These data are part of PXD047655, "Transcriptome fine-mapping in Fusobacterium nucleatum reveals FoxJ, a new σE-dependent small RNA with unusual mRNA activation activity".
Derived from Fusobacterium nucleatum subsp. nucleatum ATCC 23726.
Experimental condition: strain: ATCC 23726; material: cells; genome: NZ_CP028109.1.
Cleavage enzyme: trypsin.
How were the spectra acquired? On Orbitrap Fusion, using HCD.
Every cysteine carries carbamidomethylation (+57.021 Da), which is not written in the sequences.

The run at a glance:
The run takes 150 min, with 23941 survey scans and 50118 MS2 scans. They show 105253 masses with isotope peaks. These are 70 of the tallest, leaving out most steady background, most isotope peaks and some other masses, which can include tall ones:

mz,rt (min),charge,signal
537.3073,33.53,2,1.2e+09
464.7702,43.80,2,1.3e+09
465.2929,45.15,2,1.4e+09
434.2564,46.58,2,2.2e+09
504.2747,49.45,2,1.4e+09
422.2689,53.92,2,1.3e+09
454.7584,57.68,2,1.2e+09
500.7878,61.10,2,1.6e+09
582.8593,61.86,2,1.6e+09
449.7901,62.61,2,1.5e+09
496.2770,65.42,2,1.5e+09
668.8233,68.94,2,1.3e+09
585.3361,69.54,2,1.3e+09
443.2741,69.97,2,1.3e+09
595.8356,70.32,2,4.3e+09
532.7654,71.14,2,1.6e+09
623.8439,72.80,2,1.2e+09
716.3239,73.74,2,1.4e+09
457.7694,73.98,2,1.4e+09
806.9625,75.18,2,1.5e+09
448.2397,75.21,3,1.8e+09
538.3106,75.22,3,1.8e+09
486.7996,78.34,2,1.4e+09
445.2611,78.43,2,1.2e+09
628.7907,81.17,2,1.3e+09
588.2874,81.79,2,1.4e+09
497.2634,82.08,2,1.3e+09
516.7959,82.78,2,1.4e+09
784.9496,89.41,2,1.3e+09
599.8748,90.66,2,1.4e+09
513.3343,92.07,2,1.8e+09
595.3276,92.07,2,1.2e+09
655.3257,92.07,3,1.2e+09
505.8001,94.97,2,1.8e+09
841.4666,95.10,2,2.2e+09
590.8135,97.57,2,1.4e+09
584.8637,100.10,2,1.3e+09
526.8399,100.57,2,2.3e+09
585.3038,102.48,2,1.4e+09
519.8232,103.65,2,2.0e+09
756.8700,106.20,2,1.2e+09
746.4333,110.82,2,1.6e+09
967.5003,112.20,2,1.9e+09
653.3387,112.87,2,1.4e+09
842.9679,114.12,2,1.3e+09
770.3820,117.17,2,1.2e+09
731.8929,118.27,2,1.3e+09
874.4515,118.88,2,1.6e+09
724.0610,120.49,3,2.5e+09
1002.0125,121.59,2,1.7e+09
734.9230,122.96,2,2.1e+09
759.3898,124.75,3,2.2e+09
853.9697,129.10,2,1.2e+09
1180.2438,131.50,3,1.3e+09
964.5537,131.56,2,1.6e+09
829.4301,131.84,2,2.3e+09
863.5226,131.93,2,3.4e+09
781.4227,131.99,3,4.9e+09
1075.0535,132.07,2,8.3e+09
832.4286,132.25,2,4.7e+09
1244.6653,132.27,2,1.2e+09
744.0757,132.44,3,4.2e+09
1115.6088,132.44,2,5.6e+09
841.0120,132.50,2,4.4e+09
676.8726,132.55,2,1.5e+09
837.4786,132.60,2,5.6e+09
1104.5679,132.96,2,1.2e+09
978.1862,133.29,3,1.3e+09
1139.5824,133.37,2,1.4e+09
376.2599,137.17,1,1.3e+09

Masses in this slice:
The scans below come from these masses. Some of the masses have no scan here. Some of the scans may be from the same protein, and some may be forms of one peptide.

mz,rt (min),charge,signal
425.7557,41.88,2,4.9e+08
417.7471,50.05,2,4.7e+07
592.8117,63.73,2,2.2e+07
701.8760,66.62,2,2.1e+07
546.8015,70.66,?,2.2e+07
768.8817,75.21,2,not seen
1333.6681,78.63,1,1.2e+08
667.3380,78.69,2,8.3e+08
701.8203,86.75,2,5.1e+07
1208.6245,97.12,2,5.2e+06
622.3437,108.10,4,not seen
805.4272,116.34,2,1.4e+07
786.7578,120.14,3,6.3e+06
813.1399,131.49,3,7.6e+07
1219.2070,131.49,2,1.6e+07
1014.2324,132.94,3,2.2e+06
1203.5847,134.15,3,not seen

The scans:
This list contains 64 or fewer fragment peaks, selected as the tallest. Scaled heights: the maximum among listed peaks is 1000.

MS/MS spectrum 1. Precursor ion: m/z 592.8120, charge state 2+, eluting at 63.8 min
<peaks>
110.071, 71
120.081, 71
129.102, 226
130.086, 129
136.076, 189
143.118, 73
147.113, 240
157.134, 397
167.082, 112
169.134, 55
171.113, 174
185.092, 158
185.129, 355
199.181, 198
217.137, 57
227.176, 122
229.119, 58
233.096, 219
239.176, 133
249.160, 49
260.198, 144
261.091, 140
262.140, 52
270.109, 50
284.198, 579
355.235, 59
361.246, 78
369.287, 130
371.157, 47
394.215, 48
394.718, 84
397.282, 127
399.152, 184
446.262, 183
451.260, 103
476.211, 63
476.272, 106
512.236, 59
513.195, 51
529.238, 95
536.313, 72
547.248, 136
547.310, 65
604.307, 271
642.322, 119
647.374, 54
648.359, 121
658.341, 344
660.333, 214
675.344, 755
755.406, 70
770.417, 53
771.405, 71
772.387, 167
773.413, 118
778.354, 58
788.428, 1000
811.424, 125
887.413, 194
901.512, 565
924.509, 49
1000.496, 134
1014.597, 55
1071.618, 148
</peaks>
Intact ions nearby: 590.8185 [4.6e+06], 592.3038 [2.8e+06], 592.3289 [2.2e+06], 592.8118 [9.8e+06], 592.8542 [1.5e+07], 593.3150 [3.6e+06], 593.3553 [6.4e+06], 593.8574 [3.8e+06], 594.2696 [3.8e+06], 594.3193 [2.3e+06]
Marked peaks: 129.102 is y1-H2O+, 130.086 is y1-NH3+, 147.113 is y1+, 157.134 is a2+, 185.129 is b2+, 260.198 is y2+, 270.109 is internal PDG, 399.152 is internal PDGE, 446.262 is y4+, 512.236 is internal PDGEI, 658.341 is y6+, 772.387 is y7+, 887.413 is y8+, 1000.496 is y9+
Proposed sequence: LALDNPDGEIK - 99%
Likely interfering peptide: IGIILAGREDK (2+, m/z 592.85): 171.113 is b2+, 262.140 is y2+, 284.198 is b3+, 397.282 is b4+, 604.307 is y5+, 675.344 is y6+, 788.428 is y7+, 901.512 is y8+, 1014.597 is y9+, 1071.618 is y10+

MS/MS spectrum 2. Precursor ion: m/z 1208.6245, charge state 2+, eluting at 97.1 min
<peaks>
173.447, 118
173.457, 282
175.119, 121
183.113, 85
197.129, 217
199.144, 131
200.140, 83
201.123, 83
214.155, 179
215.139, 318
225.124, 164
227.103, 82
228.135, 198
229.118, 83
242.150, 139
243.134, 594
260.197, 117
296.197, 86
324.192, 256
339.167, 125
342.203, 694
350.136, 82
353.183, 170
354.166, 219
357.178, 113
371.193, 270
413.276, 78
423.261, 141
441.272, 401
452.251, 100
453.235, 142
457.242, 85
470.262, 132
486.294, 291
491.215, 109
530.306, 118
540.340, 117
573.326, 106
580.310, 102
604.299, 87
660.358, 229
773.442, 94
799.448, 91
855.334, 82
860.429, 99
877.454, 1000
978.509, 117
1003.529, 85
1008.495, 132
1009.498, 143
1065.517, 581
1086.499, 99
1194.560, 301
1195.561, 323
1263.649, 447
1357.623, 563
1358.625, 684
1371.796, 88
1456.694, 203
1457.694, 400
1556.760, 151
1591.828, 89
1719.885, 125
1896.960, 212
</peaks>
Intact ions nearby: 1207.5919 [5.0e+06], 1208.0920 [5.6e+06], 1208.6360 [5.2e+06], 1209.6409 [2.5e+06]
Marked peaks: 214.155 is a2+, 225.124 is b2-NH3+, 228.135 is internal VGA, 242.150 is b2+, 260.197 is y2+, 324.192 is internal IEV-H2O, 339.167 is internal EVQ-H2O, 342.203 is internal IEV, 353.183 is b3-H2O+, 354.166 is b3-NH3+, 357.178 is internal EVQ, 371.193 is b3+, 452.251 is b4-H2O+, 453.235 is b4-NH3+, 470.262 is b4+, 486.294 is y4+, 491.215 is internal PYTE, 573.326 is y5+, 580.310 is b5-H2O+, 604.299 is internal PYTEI, 660.358 is y6+, 773.442 is y7+, 1003.529 is y9+, 1263.649 is y11+, 1591.828 is y14+, 1719.885 is y16+
Proposed sequence: QIEVQVGATNLPYTEISSPEIK - 90%

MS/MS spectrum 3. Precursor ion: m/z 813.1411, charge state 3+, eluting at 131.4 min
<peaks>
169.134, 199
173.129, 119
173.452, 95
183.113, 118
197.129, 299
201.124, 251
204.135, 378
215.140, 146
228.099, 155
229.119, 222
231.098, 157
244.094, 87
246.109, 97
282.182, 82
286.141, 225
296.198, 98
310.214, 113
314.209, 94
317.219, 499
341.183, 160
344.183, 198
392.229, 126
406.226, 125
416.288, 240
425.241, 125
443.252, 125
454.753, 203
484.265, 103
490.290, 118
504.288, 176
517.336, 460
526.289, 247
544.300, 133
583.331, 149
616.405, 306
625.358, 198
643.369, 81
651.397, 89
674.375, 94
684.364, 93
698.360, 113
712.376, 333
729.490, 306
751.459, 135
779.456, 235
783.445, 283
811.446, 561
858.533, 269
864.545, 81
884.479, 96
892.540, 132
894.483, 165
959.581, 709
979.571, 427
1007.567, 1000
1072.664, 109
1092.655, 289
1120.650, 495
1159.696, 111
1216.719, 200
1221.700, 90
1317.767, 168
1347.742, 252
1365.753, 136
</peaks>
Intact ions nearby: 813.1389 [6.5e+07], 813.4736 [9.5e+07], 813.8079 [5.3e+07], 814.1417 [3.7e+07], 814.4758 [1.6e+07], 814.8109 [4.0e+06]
Marked peaks: 169.134 is internal VP-CO, 197.129 is internal VP, 201.124 is a2+, 204.135 is y2+, 215.140 is internal IT, 228.099 is internal TGS-H2O, 229.119 is b2+, 231.098 is internal TE, 244.094 is internal DGA, 246.109 is internal TGS, 286.141 is b3+, 296.198 is internal VPV, 310.214 is internal PVI, 314.209 is internal VIT, 317.219 is y3+, 344.183 is internal ITE, 406.226 is b8++, 416.288 is y4+, 443.252 is internal TELV, 454.753 is b9++, 504.288 is b10++, 517.336 is y5+, 616.405 is y6+, 674.375 is b14-H2O++, 712.376 is b7+, 729.490 is y7+, 783.445 is a8+, 811.446 is b8+, 858.533 is y8+, 959.581 is y9+, 979.571 is a10+, 1007.567 is b10+, 1072.664 is y10+, 1092.655 is a11+, 1120.650 is b11+, 1159.696 is y11+, 1216.719 is y12+, 1221.700 is b12+, 1317.767 is y13+, 1347.742 is b14-H2O+, 1365.753 is b14+
Proposed sequence: LDGAAQRVPVITGSITELVTVLGK - 99%

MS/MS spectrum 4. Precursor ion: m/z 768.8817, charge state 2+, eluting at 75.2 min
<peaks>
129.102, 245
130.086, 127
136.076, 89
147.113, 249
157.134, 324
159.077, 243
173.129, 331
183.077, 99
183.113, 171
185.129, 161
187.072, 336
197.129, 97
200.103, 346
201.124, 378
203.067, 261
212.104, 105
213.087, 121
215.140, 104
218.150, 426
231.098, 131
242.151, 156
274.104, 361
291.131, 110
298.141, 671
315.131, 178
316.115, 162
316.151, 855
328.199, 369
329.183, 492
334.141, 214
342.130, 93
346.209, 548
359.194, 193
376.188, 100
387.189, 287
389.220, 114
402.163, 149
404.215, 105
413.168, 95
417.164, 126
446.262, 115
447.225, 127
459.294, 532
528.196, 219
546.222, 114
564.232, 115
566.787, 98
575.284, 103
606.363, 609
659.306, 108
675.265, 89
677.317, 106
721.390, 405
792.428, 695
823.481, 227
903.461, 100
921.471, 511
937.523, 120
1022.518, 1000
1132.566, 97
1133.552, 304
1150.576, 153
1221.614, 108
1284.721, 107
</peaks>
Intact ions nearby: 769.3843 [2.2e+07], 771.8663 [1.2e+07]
Marked peaks: 129.102 is y1-H2O+, 130.086 is y1-NH3+, 147.113 is y1+, 159.077 is internal DA-CO, 173.129 is a2+, 183.113 is b2-H2O+, 187.072 is internal DA, 200.103 is internal AQ, 201.124 is b2+, 203.067 is internal SD, 213.087 is internal TE-H2O, 218.150 is y2+, 231.098 is internal TE, 242.151 is internal LQ, 274.104 is internal SDA, 298.141 is b3-H2O+, 315.131 is internal DAQ, 316.115 is internal EAD, 316.151 is b3+, 328.199 is y3-H2O+, 329.183 is y3-NH3+, 334.141 is internal ADF, 346.209 is y3+, 359.194 is a4+, 376.188 is internal DFL, 387.189 is b4+, 389.220 is internal FLQ, 402.163 is internal SDAQ, 417.164 is internal TEAD, 447.225 is internal ADFL, 459.294 is y4+, 566.787 is y10-H2O++, 606.363 is y5+, 721.390 is y6+, 792.428 is y7+, 903.461 is y8-H2O+, 921.471 is y8+, 1022.518 is y9+, 1132.566 is y10-H2O+, 1133.552 is y10-NH3+, 1150.576 is y10+, 1221.614 is y11+
Proposed sequence: LSDAQTEADFLQAK - 99%

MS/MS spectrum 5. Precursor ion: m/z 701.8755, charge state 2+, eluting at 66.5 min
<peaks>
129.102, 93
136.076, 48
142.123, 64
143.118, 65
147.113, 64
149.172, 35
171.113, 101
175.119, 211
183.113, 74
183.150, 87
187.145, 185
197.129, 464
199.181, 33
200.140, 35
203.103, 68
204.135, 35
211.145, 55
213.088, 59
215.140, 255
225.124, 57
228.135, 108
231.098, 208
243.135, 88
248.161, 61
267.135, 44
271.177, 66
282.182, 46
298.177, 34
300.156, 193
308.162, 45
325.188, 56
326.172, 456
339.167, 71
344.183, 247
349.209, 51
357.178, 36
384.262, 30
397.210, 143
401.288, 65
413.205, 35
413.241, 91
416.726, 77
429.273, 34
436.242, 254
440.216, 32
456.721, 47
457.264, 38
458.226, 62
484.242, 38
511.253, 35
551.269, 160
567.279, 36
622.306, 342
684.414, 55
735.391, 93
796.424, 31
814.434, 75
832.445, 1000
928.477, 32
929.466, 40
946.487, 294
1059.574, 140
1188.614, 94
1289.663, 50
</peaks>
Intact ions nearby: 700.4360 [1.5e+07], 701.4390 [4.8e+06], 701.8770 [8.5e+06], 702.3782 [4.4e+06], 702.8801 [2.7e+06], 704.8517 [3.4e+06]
Marked peaks: 129.102 is y1-H2O+, 147.113 is y1+, 183.150 is internal PI-CO, 187.145 is a2+, 197.129 is b2-H2O+, 200.140 is internal LN-CO, 203.103 is internal TT, 211.145 is internal PI, 213.088 is internal TE-H2O, 215.140 is b2+, 225.124 is internal EL-H2O, 228.135 is internal LN, 231.098 is internal TE, 243.135 is internal EL, 248.161 is y2+, 282.182 is internal PIA, 300.156 is internal IAD, 325.188 is internal LNP, 326.172 is b3-H2O+, 339.167 is internal ELN-H2O, 344.183 is b3+, 349.209 is y3+, 357.178 is internal ELN, 397.210 is internal PIAD, 416.726 is y8++, 429.273 is a4+, 436.242 is y4+, 457.264 is b4+, 458.226 is internal TELN, 484.242 is internal PIADS, 551.269 is y5+, 622.306 is y6+, 735.391 is y7+, 814.434 is y8-H2O+, 832.445 is y8+, 928.477 is y9-H2O+, 929.466 is y9-NH3+, 946.487 is y9+, 1059.574 is y10+, 1188.614 is y11+, 1289.663 is y12+
Proposed sequence: ITELNPIADSTTK - 99%

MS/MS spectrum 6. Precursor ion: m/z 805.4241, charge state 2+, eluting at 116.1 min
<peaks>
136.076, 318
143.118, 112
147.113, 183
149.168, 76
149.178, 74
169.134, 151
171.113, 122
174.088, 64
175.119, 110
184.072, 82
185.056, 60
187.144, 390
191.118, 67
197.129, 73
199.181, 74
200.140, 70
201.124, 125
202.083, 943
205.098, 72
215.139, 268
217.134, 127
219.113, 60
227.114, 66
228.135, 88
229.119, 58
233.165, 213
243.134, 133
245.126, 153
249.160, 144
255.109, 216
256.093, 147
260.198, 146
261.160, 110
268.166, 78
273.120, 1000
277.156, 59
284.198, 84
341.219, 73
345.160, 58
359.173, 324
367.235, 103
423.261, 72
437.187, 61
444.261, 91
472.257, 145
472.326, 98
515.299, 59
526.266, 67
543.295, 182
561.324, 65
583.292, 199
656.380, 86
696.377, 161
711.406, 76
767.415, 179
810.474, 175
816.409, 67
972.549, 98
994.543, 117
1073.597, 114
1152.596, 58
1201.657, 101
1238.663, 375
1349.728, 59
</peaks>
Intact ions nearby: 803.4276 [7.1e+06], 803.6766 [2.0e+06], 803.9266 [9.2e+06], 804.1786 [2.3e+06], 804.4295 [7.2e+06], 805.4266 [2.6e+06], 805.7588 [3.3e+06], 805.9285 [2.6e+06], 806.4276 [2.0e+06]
Marked peaks: 136.076 is Y immonium, 143.118 is internal AV-CO, 147.113 is y1+, 169.134 is internal VP-CO, 171.113 is internal AV, 174.088 is a2+, 184.072 is b2-H2O+, 185.056 is b2-NH3+, 197.129 is internal VP, 200.140 is internal NI-CO, 202.083 is b2+, 228.135 is internal NI, 245.126 is a3+, 249.160 is internal YL-CO, 255.109 is b3-H2O+, 256.093 is b3-NH3+, 260.198 is y2+, 268.166 is internal AVP, 273.120 is b3+, 277.156 is internal YL, 345.160 is internal ALC, 359.173 is internal PFN, 423.261 is y3+, 437.187 is internal LCY, 472.257 is internal PFNI, 543.295 is internal PFNIA, 583.292 is y4+, 656.380 is internal PFNIAL, 696.377 is y5+, 767.415 is y6+, 994.543 is y8+, 1238.663 is y10+
Proposed sequence: NSAVPFNIALCYLK - 99%

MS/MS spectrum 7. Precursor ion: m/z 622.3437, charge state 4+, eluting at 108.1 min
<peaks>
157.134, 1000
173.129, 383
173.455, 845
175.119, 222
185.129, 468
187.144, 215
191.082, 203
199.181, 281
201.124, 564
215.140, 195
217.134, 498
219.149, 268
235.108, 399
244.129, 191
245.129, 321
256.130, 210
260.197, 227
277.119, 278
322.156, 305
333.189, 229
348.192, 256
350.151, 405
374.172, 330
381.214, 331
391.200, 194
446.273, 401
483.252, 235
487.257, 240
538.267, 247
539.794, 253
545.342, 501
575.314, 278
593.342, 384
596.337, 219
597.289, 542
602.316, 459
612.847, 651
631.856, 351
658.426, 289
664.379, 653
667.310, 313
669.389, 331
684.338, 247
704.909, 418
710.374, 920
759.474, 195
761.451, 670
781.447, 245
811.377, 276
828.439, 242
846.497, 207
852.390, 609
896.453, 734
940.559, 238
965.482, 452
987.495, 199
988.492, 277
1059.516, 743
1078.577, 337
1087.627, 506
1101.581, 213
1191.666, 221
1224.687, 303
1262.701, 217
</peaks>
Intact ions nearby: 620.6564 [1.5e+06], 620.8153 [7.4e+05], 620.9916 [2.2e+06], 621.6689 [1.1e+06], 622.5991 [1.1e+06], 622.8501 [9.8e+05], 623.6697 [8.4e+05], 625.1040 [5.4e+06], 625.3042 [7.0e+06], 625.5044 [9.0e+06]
Marked peaks: 244.129 is b2+, 260.197 is y2+, 374.172 is b3-NH3+, 391.200 is b3+, 538.267 is b4+, 612.847 is y10++, 667.310 is b5+, 669.389 is y11++, 704.909 is y12++, 761.451 is y13++, 846.497 is y15++, 852.390 is b7+, 940.559 is y8+, 965.482 is b8+, 1087.627 is y9+, 1224.687 is y10+
Proposed sequence: KDFFEQGILALHFNRPLEAIK - 99%
Likely interfering peptide: AIYWLSEFSK (2+, m/z 622.32): 185.129 is b2+, 348.192 is b3+, 381.214 is y3+, 597.289 is y5+, 710.374 is y6+, 896.453 is y7+, 1059.516 is y8+

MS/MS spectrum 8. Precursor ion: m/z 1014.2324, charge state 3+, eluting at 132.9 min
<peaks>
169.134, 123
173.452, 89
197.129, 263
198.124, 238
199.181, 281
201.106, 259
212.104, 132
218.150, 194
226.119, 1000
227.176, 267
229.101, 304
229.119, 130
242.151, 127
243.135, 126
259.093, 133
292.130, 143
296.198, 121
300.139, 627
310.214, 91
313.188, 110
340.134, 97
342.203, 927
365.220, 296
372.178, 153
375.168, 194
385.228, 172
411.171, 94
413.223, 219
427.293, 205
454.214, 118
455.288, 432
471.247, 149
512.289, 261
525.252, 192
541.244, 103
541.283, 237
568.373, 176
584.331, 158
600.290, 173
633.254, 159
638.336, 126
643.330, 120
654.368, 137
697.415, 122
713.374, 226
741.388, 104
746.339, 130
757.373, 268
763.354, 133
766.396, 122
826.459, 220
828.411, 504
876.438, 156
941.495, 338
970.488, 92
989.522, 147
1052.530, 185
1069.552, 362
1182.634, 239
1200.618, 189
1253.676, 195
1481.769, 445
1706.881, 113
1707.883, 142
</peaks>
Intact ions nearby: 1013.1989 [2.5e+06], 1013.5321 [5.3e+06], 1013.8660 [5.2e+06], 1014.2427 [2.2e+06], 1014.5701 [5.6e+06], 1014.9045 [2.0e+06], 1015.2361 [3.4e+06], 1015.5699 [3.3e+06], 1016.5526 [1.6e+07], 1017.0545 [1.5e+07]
Marked peaks: 169.134 is a2+, 197.129 is b2+, 296.198 is b3+
Proposed sequence: VPVITGSITELVTVLGKEVTVEEINAAMK - 60%; else other - 40%
Likely interfering peptide: LLDLIEEYQTIPQPMAIQIANMFFAK (3+, m/z 1013.20): 218.150 is y2+, 227.176 is b2+, 342.203 is b3+, 365.220 is y3+, 455.288 is b4+, 512.289 is y4+, 568.373 is b5+, 643.330 is y5+, 697.415 is b6+, 757.373 is y6+, 826.459 is b7+, 828.411 is y7+, 941.495 is y8+, 989.522 is b8+, 1069.552 is y9+, 1182.634 is y10+, 1253.676 is y11+, 1481.769 is y13+, 1706.881 is y15+

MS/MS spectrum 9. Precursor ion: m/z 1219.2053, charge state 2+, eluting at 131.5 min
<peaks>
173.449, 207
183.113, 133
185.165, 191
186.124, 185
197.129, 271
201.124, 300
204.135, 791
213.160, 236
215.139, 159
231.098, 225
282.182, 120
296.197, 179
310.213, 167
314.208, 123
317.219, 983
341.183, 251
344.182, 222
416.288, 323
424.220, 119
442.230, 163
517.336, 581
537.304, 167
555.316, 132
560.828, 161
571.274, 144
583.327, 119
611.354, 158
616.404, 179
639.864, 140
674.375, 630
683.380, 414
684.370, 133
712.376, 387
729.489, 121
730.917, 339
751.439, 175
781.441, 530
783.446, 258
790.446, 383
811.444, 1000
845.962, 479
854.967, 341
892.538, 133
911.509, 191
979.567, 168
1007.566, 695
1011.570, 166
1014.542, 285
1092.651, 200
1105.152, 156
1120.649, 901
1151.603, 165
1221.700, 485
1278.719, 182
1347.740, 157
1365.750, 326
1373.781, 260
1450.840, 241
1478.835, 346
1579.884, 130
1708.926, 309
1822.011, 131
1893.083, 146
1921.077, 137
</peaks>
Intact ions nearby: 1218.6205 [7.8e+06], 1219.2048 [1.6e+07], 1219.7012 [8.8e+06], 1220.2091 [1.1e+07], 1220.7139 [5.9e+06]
Same neutral mass as scan 3, at another charge and at about the same time. Shared peaks include scan 3's b12+, b14+, y2+, y3+, y4+, y5+, y6+ and y7+.
Marked peaks: 185.165 is internal VI-CO, 186.124 is y2-H2O+, 197.129 is internal VP, 201.124 is a2+, 204.135 is y2+, 213.160 is internal VI, 215.139 is internal IT, 231.098 is internal TE, 296.197 is internal VPV, 310.213 is internal PVI, 314.208 is internal VIT, 317.219 is y3+, 344.182 is internal ITE, 416.288 is y4+, 517.336 is y5+, 555.316 is internal PVITGS, 611.354 is b12++, 616.404 is y6+, 639.864 is b13++, 674.375 is b14-H2O++, 683.380 is b14++, 712.376 is b7+, 729.489 is y7+, 730.917 is b15-H2O++, 781.441 is b16-H2O++, 783.446 is a8+, 790.446 is b16++, 811.444 is b8+, 845.962 is b17-H2O++, 854.967 is b17++, 911.509 is b18++, 979.567 is a10+, 1007.566 is b10+, 1011.570 is b20++, 1092.651 is a11+, 1105.152 is y22++, 1120.649 is b11+, 1221.700 is b12+, 1278.719 is b13+, 1347.740 is b14-H2O+, 1365.750 is b14+, 1450.840 is a15+, 1478.835 is b15+, 1579.884 is b16+, 1708.926 is b17+, 1822.011 is b18+, 1893.083 is a19+, 1921.077 is b19+
Proposed sequence: LDGAAQRVPVITGSITELVTVLGK - 99%

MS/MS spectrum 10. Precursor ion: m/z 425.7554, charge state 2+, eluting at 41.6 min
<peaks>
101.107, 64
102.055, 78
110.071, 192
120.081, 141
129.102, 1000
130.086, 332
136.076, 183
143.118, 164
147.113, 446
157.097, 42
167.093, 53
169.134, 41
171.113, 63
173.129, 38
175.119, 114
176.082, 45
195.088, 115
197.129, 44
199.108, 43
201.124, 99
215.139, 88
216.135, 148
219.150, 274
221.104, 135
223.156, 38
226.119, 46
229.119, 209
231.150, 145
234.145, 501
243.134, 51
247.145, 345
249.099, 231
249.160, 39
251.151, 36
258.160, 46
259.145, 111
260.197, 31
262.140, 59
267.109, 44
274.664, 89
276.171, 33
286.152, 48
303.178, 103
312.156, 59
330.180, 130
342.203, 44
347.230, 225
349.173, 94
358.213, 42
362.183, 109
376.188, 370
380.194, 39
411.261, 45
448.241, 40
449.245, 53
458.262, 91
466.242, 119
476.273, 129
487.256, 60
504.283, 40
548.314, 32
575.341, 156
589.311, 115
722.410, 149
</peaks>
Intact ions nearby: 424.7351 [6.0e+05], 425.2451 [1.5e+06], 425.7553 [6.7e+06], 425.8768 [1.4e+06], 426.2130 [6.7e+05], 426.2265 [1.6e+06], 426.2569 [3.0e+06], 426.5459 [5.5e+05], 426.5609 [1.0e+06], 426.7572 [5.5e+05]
Marked peaks: 101.107 is a1+, 102.055 is E immonium, 120.081 is F immonium, 129.102 is y1-H2O+, 130.086 is y1-NH3+, 147.113 is y1+, 216.135 is y2-H2O+, 234.145 is y2+, 258.160 is b2-H2O+, 259.145 is b2-NH3+, 276.171 is b2+, 342.203 is internal VEI, 347.230 is y3+, 358.213 is b3-NH3+, 376.188 is internal FVE, 458.262 is y4-H2O+, 476.273 is y4+, 487.256 is b4-NH3+, 504.283 is b4+, 575.341 is y5+, 722.410 is y6+
Proposed sequence: KFVEISK - 99%

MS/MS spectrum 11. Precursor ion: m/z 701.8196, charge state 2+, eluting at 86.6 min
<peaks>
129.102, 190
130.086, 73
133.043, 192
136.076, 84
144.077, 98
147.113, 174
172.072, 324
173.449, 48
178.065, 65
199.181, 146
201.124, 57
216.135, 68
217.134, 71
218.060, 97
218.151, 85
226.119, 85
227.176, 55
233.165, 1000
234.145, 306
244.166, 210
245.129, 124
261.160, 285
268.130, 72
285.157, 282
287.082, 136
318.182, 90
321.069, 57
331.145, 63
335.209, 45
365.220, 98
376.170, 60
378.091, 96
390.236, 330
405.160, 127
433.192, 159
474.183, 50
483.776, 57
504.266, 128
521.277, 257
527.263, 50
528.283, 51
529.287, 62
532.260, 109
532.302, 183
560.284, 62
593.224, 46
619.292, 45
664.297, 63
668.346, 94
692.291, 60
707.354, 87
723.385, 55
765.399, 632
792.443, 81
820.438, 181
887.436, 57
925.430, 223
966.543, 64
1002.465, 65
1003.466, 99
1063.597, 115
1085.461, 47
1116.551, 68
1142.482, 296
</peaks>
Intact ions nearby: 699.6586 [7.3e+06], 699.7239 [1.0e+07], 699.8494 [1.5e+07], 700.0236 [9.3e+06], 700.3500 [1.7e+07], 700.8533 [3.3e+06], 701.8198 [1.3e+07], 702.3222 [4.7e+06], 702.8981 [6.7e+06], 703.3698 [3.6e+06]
Marked peaks: 129.102 is y1-H2O+, 130.086 is y1-NH3+, 133.043 is C(cam) immonium, 147.113 is y1+, 216.135 is y2-H2O+, 217.134 is internal PF-CO, 218.060 is internal GC, 233.165 is a2+, 234.145 is y2+, 245.129 is internal PF, 261.160 is b2+, 318.182 is b3+, 321.069 is internal CC, 331.145 is internal LGC, 376.170 is internal PFM, 378.091 is internal GCC, 390.236 is y4+, 405.160 is internal CPF, 433.192 is internal PFMG, 521.277 is y5+, 532.260 is internal PFMGV, 619.292 is internal PFMGVS, 668.346 is y6+, 765.399 is y7+, 925.430 is y8+, 1085.461 is y9+, 1142.482 is y10+
Proposed sequence: FLGCCPFMGVSK - 99%

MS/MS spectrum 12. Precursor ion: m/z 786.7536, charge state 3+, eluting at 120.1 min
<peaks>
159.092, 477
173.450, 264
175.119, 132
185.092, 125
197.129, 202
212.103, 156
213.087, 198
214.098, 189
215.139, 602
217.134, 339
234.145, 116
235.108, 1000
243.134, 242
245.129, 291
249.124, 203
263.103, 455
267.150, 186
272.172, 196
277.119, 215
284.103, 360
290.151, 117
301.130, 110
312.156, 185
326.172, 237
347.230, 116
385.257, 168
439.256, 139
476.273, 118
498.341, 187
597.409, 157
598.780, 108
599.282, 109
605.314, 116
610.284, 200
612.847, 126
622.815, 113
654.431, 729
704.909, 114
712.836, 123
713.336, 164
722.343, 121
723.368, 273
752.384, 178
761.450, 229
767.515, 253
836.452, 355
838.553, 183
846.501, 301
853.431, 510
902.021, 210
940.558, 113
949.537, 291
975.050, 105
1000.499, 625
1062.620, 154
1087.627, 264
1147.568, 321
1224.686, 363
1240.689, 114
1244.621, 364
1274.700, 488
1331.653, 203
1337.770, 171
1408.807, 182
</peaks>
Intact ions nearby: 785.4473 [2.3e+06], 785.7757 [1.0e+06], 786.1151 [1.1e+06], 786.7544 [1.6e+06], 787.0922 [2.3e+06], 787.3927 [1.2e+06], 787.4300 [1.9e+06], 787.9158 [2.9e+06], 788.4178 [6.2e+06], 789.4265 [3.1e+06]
Relative to scan 7, this peptide measures about 128.11 Da lighter. Recurring here: scan 7's y8+, y9+, y10+, y10++, y12++, y13++ and y15++.
Marked peaks: 235.108 is a2+, 263.103 is b2+, 612.847 is y10++, 704.909 is y12++, 761.450 is y13++, 846.501 is y15++, 902.021 is y16-NH3++, 940.558 is y8+, 975.050 is y17++, 1087.627 is y9+, 1224.686 is y10+, 1337.770 is y11+, 1408.807 is y12+
Proposed sequence: DFFEQGILALHFNRPLEAIK - 90%
Likely interfering peptide: EISPFFTFEELSK (2+, m/z 787.39): 234.145 is y2+, 243.134 is b2+, 347.230 is y3+, 476.273 is y4+, 605.314 is y5+, 752.384 is y6+, 853.431 is y7+, 1000.499 is y8+, 1147.568 is y9+, 1244.621 is y10+, 1331.653 is y11+

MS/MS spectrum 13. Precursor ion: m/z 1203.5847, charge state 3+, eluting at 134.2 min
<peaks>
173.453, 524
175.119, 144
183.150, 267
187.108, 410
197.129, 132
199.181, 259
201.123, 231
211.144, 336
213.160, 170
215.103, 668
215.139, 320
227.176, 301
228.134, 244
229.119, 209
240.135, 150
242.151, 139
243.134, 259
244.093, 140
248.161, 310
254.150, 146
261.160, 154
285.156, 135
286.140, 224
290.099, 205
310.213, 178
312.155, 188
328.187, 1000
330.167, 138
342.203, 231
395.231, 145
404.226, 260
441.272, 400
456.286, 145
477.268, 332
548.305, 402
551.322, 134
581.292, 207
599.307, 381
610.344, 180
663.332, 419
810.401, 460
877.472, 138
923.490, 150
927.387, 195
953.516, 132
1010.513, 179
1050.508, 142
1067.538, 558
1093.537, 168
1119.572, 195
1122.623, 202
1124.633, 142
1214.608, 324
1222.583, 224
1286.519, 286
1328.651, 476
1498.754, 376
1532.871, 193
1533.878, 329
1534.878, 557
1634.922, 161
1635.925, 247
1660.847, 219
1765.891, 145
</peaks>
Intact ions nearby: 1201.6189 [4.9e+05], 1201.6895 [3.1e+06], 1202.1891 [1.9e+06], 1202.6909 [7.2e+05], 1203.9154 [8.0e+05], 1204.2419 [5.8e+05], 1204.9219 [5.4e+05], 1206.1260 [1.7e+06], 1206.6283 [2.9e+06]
Marked peaks: 248.161 is y2+, 285.156 is internal GIN, 290.099 is internal SSD, 310.213 is internal PLV, 342.203 is internal DII, 477.268 is y4+, 548.305 is y5+, 599.307 is internal PLVSSD, 663.332 is y6+, 810.401 is y7+, 923.490 is y8+, 927.387 is b9+, 1010.513 is y9+, 1050.508 is y10-NH3+, 1067.538 is y10+, 1214.608 is y11+, 1286.519 is b12+, 1328.651 is y12+, 1498.754 is y14+
Proposed sequence: AASNESFGYTEEPLVSSDIIGINFGSLFDATQTK - 90%

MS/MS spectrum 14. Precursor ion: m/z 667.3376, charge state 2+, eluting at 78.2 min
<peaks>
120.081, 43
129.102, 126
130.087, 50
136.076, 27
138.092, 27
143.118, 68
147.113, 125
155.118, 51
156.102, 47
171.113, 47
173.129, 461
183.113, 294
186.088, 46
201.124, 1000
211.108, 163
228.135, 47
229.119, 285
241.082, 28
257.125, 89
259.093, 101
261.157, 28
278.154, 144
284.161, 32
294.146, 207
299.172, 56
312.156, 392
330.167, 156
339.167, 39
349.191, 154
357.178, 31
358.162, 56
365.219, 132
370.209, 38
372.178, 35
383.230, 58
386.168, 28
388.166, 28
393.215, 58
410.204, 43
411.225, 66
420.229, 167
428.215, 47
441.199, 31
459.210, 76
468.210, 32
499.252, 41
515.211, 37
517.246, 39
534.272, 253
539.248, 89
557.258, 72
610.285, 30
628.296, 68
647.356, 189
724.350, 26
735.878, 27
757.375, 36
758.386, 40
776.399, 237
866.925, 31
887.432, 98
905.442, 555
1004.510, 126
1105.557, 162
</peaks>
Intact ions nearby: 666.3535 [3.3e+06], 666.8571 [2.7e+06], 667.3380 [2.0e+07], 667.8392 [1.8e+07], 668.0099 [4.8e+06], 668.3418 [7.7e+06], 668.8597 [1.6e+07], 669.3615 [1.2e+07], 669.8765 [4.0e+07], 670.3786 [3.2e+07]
Marked peaks: 129.102 is y1-H2O+, 130.087 is y1-NH3+, 147.113 is y1+, 186.088 is internal NA, 201.124 is a2+, 211.108 is b2-H2O+, 228.135 is internal IN, 229.119 is b2+, 241.082 is internal EE-H2O, 257.125 is internal NAA, 259.093 is internal EE, 278.154 is y2+, 299.172 is internal INA, 312.156 is b3-H2O+, 330.167 is b3+, 339.167 is internal EIN-H2O, 349.191 is y3+, 357.178 is internal EIN, 358.162 is internal VEE, 370.209 is internal INAA, 372.178 is internal EEI, 388.166 is internal NAAM, 411.225 is b4-H2O+, 420.229 is y4+, 428.215 is internal EINA, 459.210 is internal TVEE, 517.246 is y5-NH3+, 534.272 is y5+, 647.356 is y6+, 758.386 is y7-H2O+, 776.399 is y7+, 887.432 is y8-H2O+, 905.442 is y8+, 1004.510 is y9+, 1105.557 is y10+
Proposed sequence: EVTVEEINAAMK - 99%

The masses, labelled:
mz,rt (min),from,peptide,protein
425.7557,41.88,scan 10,KFVEISK,gap
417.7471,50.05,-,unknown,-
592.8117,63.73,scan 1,LALDNPDGEIK,"Efflux transporter, RND family, MFP subunit (D5REV8)"
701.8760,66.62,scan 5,ITELNPIADSTTK,"Efflux transporter, RND family, MFP subunit (D5REV8)"
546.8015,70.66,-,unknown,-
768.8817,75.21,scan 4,LSDAQTEADFLQAK,"Efflux transporter, RND family, MFP subunit (D5REV8)"
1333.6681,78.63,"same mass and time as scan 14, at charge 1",EVTVEEINAAMK,gap
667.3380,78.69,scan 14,EVTVEEINAAMK,gap
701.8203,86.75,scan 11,FLGCCPFMGVSK,rnfA
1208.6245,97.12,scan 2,QIEVQVGATNLPYTEISSPEIK,"Efflux transporter, RND family, MFP subunit (D5REV8)"
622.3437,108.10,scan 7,KDFFEQGILALHFNRPLEAIK,Tetratricopeptide repeat family protein (D5RC47)
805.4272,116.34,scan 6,NSAVPFNIALCYLK,Tetratricopeptide repeat family protein (D5RC47)
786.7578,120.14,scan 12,DFFEQGILALHFNRPLEAIK,Tetratricopeptide repeat family protein (D5RC47)
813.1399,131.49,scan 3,LDGAAQRVPVITGSITELVTVLGK,gap
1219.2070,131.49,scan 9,LDGAAQRVPVITGSITELVTVLGK,gap
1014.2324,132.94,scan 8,VPVITGSITELVTVLGKEVTVEEINAAMK (uncertain),"gap, if the peptide is right"
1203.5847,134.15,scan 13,AASNESFGYTEEPLVSSDIIGINFGSLFDATQTK,gap

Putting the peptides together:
- Scans 1, 2, 4 and 5: 4 peptides of Efflux transporter, RND family, MFP subunit (HMPREF0397_1743, D5REV8). These scans cover residues 102-115, 251-263, 269-279 and 322-343 of its 370 residues.
- Scans 3, 9, 10, 13 and 14: 4 peptides of Glyceraldehyde-3-phosphate dehydrogenase (gap, D5RAR0). These scans cover residues 228-297 and 329-335 of its 335 residues. Scan 8 may belong here too.
- Scans 6, 7 and 12: 3 peptides of Tetratricopeptide repeat family protein (HMPREF0397_0782, D5RC47). These scans cover residues 12-32 and 42-55 of its 158 residues.